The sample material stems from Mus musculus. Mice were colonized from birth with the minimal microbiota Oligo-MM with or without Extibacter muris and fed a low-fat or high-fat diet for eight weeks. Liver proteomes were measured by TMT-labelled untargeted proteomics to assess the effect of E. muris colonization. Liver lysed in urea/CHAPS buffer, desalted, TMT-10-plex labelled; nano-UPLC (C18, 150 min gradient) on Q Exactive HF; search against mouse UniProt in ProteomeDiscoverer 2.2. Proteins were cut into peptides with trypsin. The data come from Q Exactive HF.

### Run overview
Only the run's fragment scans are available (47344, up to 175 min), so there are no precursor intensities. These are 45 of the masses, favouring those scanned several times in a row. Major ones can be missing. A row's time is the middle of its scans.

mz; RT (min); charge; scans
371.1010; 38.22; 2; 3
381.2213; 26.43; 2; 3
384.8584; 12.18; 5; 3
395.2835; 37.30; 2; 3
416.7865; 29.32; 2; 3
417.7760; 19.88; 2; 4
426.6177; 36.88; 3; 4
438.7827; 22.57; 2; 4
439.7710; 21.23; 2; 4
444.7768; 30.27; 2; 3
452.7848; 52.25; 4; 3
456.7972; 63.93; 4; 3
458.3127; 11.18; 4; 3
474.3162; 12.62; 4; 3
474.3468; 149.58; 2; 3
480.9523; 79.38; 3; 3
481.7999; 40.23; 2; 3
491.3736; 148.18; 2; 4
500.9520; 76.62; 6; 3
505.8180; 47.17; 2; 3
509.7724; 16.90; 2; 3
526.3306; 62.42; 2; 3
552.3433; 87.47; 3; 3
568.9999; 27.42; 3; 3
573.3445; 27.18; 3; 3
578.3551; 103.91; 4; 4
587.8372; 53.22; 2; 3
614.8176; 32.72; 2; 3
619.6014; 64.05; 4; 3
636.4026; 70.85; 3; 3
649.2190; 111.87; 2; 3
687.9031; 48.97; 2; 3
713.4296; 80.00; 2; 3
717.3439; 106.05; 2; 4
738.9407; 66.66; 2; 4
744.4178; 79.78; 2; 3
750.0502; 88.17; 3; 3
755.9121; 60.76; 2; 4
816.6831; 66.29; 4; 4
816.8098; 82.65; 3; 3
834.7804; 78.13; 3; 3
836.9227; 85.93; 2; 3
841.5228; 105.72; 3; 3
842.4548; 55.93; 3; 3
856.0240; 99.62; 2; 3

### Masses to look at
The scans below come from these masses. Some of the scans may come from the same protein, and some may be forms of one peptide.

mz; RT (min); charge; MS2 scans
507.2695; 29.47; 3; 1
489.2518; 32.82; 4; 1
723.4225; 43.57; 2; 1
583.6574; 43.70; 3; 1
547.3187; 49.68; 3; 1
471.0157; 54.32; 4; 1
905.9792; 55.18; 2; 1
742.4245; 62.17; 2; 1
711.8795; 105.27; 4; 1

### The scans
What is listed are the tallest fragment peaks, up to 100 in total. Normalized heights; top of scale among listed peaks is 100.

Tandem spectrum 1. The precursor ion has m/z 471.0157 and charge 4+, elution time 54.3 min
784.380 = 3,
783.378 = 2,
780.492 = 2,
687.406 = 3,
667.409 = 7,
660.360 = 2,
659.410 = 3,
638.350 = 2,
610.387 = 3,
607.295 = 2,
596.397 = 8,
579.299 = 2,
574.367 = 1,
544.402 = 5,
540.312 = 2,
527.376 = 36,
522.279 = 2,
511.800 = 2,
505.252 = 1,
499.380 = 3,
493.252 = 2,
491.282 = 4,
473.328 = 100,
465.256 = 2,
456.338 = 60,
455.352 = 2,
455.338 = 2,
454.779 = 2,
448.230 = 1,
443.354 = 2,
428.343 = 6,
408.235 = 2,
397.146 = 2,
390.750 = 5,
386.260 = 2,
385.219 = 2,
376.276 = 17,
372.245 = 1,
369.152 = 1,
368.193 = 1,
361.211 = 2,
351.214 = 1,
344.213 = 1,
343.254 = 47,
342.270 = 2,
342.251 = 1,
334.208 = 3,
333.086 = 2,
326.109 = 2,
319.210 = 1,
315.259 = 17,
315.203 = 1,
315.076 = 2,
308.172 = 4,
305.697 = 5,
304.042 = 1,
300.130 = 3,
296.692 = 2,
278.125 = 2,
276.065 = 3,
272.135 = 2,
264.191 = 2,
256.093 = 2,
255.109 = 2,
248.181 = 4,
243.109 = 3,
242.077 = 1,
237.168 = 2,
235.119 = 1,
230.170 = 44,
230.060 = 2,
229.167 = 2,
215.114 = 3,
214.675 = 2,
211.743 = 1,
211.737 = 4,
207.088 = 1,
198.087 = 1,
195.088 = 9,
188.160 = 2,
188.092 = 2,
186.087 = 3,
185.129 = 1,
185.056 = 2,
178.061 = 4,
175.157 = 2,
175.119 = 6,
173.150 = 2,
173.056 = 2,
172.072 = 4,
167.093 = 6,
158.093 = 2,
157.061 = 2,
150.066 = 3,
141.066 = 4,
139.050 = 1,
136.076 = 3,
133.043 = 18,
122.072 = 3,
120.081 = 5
Candidate sequences:
* [+229.1629]-IIAC[+57.0215]DGGGGALGHPK[+229.1629] (99%)
Protein: NADH dehydrogenase [ubiquinone] iron-sulfur protein 6, mitochondrial (Ndufs6, P52503)
What each peak is:
y2	473.33
b2	456.34
b1	343.25
tag ion	230.17
b3	527.38
imm. C(cam)	133.04
y1	376.28
a1	315.26
internal GH	195.09
y4	667.41
internal GH-CO	167.09
a2	428.34
y3++	305.70
y5++	390.75
internal GGG	172.07
internal LGH	308.17
a3	499.38
internal C[+57.0215]D	276.07
b4	687.41
a4	659.41
y4++	334.21
y3	610.39
internal GGGA	243.11
internal GGA	186.09
internal DG	173.06
y2++	237.17
y10++	540.31
y7++	454.78
internal C[+57.0215]DG	333.09
y9++	511.80
y5	780.49
internal HP	235.12
internal IA	185.13

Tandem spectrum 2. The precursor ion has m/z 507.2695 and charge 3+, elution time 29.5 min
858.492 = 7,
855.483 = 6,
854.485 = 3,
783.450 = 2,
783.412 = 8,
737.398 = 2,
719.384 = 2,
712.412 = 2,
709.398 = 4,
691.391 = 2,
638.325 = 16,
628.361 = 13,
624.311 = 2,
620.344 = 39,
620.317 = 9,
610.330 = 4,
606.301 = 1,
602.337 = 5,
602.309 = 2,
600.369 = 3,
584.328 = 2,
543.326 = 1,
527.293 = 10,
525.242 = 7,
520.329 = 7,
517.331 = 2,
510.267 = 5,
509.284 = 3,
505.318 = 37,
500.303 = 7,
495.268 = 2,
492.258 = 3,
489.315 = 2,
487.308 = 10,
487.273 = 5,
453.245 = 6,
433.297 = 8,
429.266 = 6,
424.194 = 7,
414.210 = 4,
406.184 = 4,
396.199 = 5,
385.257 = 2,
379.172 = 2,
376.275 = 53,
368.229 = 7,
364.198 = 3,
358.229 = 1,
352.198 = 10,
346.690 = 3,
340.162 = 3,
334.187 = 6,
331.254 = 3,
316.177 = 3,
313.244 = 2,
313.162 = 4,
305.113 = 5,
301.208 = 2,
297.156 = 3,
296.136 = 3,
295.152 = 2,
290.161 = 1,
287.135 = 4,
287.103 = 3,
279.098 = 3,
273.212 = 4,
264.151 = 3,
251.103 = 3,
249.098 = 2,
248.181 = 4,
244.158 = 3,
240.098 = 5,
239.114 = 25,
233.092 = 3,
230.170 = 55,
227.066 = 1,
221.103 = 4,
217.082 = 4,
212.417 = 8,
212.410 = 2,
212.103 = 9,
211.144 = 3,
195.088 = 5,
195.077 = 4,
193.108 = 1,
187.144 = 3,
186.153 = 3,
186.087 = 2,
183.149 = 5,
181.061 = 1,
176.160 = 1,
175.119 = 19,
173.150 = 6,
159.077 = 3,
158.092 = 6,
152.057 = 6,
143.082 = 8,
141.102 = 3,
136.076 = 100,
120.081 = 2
Candidate sequences:
* ITHTGQVYDEK[+229.1629] (99%)
Protein: NADH dehydrogenase [ubiquinone] iron-sulfur protein 6, mitochondrial (Ndufs6, P52503)
What each peak is:
imm. Y	136.08
tag ion	230.17
y1	376.28
y3	620.34
y2	505.32
internal TH	239.11
b6	638.33
y2-H2O	487.31
b3	352.20
b6-H2O	620.32
y4	783.41
internal HTGQ	424.19
b4	453.25
b3-H2O	334.19
internal GQ-CO	158.09
b5	510.27
y3-H2O	602.34
a7	709.40
a6	610.33
internal TH-H2O	221.10
internal TGQ	287.14
y2-H2O++	244.16
b5-H2O	492.26
internal YD	279.10
internal HTG	296.14
internal THT	340.16
internal YD-CO	251.10
a2	187.14
internal TG	159.08
b7	737.40
internal GQ	186.09
b7-H2O	719.38

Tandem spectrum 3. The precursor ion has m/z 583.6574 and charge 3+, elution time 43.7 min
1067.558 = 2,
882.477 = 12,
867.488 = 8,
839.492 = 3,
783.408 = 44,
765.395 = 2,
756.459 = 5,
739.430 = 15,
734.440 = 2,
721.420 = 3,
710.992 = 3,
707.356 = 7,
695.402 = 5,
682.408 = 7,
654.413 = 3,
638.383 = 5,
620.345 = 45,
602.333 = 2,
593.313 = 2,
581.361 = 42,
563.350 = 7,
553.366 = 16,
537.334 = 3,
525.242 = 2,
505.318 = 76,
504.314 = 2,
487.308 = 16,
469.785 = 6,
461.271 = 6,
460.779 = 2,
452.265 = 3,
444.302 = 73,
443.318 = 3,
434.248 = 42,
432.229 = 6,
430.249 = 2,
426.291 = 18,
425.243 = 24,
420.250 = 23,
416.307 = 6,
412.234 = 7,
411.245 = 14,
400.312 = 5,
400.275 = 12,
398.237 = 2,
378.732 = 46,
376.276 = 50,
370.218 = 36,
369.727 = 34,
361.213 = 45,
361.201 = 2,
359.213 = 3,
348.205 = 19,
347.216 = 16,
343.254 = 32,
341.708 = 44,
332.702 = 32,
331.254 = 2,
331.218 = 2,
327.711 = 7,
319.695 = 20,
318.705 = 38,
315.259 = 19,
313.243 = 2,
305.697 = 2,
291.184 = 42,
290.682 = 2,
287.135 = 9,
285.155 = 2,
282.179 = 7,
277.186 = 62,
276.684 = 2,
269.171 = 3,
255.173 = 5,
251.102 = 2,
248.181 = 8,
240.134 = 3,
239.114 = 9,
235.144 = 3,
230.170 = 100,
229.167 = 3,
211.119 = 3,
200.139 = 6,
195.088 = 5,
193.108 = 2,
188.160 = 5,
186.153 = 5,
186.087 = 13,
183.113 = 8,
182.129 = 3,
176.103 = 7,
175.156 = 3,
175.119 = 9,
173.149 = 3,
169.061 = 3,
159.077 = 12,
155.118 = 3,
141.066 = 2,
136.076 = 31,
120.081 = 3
Compared with scan 2, the neutral mass is about 229.16 Da heavier. Shared peaks include scan 2's y1, y2, y3 and y4. Moved by the same mass: scan 2's b3 to 581.36, b4 to 682.41, b5 to 739.43, b6 to 867.49.
Candidate sequences:
* [+229.1629]-ITHTGQVYDEK[+229.1629] (99%)
Protein: NADH dehydrogenase [ubiquinone] iron-sulfur protein 6, mitochondrial (Ndufs6, P52503)
What each peak is:
tag ion	230.17
y2	505.32
b2	444.30
y1	376.28
y3	620.35
b5-H2O++	361.21
y4	783.41
b4++	341.71
b6++	434.25
b3++	291.18
b3	581.36
b5++	370.22
b4-H2O++	332.70
b1	343.25
imm. Y	136.08
b6-H2O++	425.24
a1	315.26
b2-H2O	426.29
y2-H2O	487.31
a3	553.37
b5	739.43
internal GQ	186.09
internal TG	159.08
y5	882.48
internal TGQ	287.14
internal TH	239.11
b6	867.49
b4	682.41
b3-H2O	563.35
b3-H2O++	282.18
a2	416.31
b5-H2O	721.42
a4	654.41
a6	839.49
internal TH-CO	211.12
y7	1067.56
internal TG-H2O	141.07
y4-H2O	765.40
internal GQV	285.16
y3-H2O	602.33

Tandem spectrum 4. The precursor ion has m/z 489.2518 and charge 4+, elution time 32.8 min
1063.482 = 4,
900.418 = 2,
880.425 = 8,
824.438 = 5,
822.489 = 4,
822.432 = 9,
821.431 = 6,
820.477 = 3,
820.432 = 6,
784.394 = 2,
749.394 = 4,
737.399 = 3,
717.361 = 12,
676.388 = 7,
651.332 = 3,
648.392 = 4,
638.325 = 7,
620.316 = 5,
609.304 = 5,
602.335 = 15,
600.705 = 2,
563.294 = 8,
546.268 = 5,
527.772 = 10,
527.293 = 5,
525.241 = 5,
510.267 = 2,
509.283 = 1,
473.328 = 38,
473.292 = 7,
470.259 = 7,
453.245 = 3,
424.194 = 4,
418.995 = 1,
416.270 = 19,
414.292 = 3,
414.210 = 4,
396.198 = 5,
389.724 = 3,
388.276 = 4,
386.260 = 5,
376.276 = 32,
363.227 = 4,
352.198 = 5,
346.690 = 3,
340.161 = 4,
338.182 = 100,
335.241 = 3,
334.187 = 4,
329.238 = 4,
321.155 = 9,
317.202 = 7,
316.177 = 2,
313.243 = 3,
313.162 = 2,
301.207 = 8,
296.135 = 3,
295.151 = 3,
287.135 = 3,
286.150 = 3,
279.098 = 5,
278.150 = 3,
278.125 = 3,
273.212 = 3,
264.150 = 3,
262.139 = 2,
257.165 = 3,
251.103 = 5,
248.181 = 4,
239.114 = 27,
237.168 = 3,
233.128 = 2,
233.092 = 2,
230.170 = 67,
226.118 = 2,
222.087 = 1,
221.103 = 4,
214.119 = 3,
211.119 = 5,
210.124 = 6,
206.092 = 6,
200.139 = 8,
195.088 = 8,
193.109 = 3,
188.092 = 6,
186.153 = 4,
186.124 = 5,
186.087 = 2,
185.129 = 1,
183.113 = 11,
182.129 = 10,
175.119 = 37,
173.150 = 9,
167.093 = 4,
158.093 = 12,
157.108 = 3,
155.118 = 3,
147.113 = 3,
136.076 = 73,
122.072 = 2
Compared with scan 2, the neutral mass is about 434.19 Da heavier. Shared peaks include scan 2's b3, b4, b5, b6 and b7.
Candidate sequences:
* ITHTGQVYDEK[+229.1629]DYR (99%)
Protein: NADH dehydrogenase [ubiquinone] iron-sulfur protein 6, mitochondrial (Ndufs6, P52503)
What each peak is:
y2	338.18
imm. Y	136.08
tag ion	230.17
y1	175.12
internal DEK[+229.1629]	602.34
internal DEK[+229.1629]D	717.36
y1-NH3	158.09
y6++	527.77
y2-NH3	321.16
y5++	470.26
b6	638.33
b3	352.20
b6-H2O	620.32
y7++	609.30
internal THT	340.16
b3-H2O	334.19
internal HTGQ	424.19
y1-H2O	157.11
internal TGQ	287.14
b4	453.25
internal HTG-H2O	278.13
internal HTG	296.14
b7	737.40
b5	510.27

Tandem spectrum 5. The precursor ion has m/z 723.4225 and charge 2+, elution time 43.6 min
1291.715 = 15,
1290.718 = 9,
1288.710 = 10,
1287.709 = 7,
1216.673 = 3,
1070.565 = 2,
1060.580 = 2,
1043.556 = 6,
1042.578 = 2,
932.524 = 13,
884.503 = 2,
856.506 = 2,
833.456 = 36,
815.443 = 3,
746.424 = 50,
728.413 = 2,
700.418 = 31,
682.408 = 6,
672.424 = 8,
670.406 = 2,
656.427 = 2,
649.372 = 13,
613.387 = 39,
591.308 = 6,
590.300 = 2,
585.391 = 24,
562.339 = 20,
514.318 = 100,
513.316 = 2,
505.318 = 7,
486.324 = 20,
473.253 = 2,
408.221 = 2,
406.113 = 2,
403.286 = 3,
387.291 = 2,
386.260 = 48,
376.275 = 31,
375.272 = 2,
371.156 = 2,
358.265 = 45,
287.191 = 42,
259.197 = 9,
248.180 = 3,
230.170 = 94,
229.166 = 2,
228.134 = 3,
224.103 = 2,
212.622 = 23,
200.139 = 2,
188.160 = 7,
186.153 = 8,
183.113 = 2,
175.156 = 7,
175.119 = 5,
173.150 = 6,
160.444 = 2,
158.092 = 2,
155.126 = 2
Candidate sequences:
* [+229.1629]-GVQVSPSGEK[+229.1629] (99%)
Protein: NADH dehydrogenase [ubiquinone] iron-sulfur protein 6, mitochondrial (Ndufs6, P52503)
What each peak is:
b3	514.32
tag ion	230.17
y5	746.42
b2	386.26
a2	358.27
b1	287.19
b4	613.39
y6	833.46
y1	376.28
b5	700.42
a4	585.39
y3	562.34
a3	486.32
y4	649.37
y7	932.52
a1	259.20
a5	672.42
y2	505.32
y8-NH3	1043.56
b5-H2O	682.41
y6-H2O	815.44
internal VQ	228.13
b7	884.50
b9	1070.57
y5-H2O	728.41
y8	1060.58
a7	856.51
y8-H2O	1042.58
internal PSGE	371.16
internal VQ-CO	200.14

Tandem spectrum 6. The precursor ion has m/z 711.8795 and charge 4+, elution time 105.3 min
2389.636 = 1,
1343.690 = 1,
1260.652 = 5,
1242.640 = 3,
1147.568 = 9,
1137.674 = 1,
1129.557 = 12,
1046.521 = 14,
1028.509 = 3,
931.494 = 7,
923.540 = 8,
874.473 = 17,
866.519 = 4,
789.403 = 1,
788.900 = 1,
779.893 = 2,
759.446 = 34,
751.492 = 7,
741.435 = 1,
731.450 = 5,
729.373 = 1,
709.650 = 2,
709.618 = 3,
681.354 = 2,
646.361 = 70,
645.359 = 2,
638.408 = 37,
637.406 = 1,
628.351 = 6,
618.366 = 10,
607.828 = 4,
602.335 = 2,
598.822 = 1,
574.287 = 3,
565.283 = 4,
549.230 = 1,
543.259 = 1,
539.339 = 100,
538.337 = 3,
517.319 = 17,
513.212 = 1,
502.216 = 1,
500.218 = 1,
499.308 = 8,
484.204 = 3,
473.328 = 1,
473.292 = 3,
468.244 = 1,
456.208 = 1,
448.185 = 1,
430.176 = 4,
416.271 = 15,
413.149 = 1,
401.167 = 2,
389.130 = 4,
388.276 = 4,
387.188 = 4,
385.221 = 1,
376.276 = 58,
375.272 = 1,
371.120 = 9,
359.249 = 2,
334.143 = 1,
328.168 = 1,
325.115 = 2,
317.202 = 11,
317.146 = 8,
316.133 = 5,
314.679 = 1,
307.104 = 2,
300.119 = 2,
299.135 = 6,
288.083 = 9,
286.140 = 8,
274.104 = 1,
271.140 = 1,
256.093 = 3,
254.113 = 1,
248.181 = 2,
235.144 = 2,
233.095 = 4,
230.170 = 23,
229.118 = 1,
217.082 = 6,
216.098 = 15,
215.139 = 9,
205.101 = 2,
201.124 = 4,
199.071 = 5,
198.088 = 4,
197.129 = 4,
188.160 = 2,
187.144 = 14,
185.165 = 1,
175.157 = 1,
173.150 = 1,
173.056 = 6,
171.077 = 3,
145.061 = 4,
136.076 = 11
Candidate sequences: not identified

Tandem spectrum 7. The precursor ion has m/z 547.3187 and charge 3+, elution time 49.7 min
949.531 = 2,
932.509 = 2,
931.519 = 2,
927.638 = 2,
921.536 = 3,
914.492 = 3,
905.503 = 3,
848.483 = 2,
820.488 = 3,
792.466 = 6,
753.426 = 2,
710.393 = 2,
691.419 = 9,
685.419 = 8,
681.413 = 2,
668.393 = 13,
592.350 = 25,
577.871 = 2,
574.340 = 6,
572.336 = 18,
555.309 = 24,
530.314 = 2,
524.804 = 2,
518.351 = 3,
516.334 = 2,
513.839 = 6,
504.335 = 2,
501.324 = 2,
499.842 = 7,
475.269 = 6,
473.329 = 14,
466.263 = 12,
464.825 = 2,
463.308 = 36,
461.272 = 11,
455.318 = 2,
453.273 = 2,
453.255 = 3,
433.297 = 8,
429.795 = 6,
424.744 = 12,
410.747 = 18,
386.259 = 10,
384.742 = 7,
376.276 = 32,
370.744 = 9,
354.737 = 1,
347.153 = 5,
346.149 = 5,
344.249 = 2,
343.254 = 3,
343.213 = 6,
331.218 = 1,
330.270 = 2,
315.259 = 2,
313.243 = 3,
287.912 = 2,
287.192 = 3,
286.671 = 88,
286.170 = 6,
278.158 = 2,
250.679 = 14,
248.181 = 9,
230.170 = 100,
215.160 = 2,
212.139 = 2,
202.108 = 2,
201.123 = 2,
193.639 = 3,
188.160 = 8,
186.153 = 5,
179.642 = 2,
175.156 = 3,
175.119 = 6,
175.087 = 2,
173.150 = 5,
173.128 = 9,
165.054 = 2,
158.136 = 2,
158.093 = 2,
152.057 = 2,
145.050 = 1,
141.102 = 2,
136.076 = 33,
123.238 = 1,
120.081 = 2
Candidate sequences:
* [+229.1629]-RADLYTVESK[+229.1629] (99%)
Protein: Omega-amidase NIT2 (Nit2, Q9JHW2)
What each peak is:
tag ion	230.17
b3++	286.67
y2	463.31
imm. Y	136.08
y1	376.28
y3	592.35
b3-NH3	555.31
b3	572.34
b4-NH3	668.39
b6-H2O++	466.26
b5++	424.74
internal TV-CO	173.13
y4	691.42
b4	685.42
b4++	343.21
y5	792.47
y3-H2O	574.34
b6++	475.27
a5	820.49
b1++	193.64
a6	921.54
b6	949.53
b6-H2O	931.52
b5	848.48
internal TV	201.12
b7++	524.80
b6-NH3	932.51
b3-NH3++	278.16

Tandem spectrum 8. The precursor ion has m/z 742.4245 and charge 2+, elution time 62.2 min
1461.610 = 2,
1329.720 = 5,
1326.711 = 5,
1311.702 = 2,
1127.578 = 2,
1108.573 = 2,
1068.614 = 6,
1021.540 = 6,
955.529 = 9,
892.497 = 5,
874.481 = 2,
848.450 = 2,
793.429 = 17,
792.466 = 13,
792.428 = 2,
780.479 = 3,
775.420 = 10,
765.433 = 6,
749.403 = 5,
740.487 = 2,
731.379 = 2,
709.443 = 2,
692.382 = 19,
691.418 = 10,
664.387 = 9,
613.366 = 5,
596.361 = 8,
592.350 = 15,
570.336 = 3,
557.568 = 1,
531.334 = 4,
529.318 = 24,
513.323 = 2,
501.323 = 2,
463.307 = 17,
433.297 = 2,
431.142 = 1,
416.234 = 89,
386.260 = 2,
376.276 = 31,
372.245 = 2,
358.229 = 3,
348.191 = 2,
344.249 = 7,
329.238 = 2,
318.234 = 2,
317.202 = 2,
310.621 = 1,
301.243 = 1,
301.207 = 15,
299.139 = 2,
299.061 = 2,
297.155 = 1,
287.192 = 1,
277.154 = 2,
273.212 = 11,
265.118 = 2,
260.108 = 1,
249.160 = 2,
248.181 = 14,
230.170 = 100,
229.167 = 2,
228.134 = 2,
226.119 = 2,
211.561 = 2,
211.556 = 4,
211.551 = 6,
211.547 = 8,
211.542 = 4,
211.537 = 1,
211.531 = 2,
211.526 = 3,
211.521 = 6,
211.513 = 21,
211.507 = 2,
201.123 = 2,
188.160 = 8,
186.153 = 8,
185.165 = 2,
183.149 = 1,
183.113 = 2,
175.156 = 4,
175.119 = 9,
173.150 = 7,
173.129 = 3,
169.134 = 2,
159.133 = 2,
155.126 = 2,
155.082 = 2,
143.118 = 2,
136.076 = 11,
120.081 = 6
Against scan 7, this peptide measures about 156.10 Da lighter. Recurring here: that scan's y1, y2, y3, y4 and y5. Shifted by that mass: that scan's b3 to 416.23 (b2 here), b4 to 529.32 (b3 here), b5 to 692.38 (b4 here), b6 to 793.43 (b5 here).
Candidate sequences:
* [+229.1629]-ADLYTVESK[+229.1629] (99%)
Protein: Omega-amidase NIT2 (Nit2, Q9JHW2)
What each peak is:
tag ion	230.17
b2	416.23
y1	376.28
b3	529.32
b4	692.38
y2	463.31
b5	793.43
b1	301.21
y3	592.35
y5	792.47
imm. Y	136.08
a1	273.21
b5-H2O	775.42
y4	691.42
y6	955.53
a4	664.39
b7	1021.54
a5	765.43
y7	1068.61
b6	892.50
internal TV-CO	173.13
a3	501.32
internal LY	277.15
b6-H2O	874.48
internal TV	201.12
internal LY-CO	249.16
b8	1108.57
internal YT	265.12
internal TV-H2O	183.11

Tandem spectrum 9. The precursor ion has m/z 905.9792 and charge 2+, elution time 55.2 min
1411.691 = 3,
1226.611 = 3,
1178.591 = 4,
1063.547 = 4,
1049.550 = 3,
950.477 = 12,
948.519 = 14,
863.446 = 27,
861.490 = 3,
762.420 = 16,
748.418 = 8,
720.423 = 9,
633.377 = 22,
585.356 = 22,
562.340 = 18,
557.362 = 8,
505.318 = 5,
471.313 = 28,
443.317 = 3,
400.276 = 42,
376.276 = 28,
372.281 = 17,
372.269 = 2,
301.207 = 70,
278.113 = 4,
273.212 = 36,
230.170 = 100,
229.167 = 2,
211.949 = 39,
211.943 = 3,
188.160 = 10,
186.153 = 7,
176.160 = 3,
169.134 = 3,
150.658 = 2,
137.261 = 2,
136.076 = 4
Candidate sequences:
* [+229.1629]-AVANYDSVEAGEK[+229.1629] (99%)
Protein: Peroxisomal multifunctional enzyme type 2 (Hsd17b4, P51660)
What each peak is:
tag ion	230.17
b1	301.21
b2	400.28
a1	273.21
b3	471.31
y1	376.28
b6	863.45
b4	585.36
y4	633.38
y3	562.34
a2	372.28
y5	762.42
y7	948.52
b7	950.48
a5	720.42
b5	748.42
a4	557.36
y2	505.32
internal NY	278.11
b9	1178.59
imm. Y	136.08
y8	1063.55
y6	861.49
b8	1049.55
y9	1226.61
y11	1411.69
a3	443.32

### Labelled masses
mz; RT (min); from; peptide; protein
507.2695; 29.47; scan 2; ITHTGQVYDEK[+229.1629]; Ndufs6
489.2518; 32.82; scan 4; ITHTGQVYDEK[+229.1629]DYR; Ndufs6
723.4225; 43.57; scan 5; [+229.1629]-GVQVSPSGEK[+229.1629]; Ndufs6
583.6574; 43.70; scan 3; [+229.1629]-ITHTGQVYDEK[+229.1629]; Ndufs6
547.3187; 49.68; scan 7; [+229.1629]-RADLYTVESK[+229.1629]; Nit2
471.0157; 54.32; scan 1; [+229.1629]-IIAC[+57.0215]DGGGGALGHPK[+229.1629]; Ndufs6
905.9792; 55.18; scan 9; [+229.1629]-AVANYDSVEAGEK[+229.1629]; Hsd17b4
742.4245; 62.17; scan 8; [+229.1629]-ADLYTVESK[+229.1629]; Nit2
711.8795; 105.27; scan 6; unassigned; -

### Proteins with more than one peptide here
- Scans 1, 2, 3, 4 and 5: 4 peptides of NADH dehydrogenase [ubiquinone] iron-sulfur protein 6, mitochondrial (Ndufs6, P52503). These scans cover residues 21-44 and 76-90 of its 116 residues.
- Scans 7 and 8: 2 peptides of Omega-amidase NIT2 (Nit2, Q9JHW2). These scans cover residues 265-274 of its 276 residues.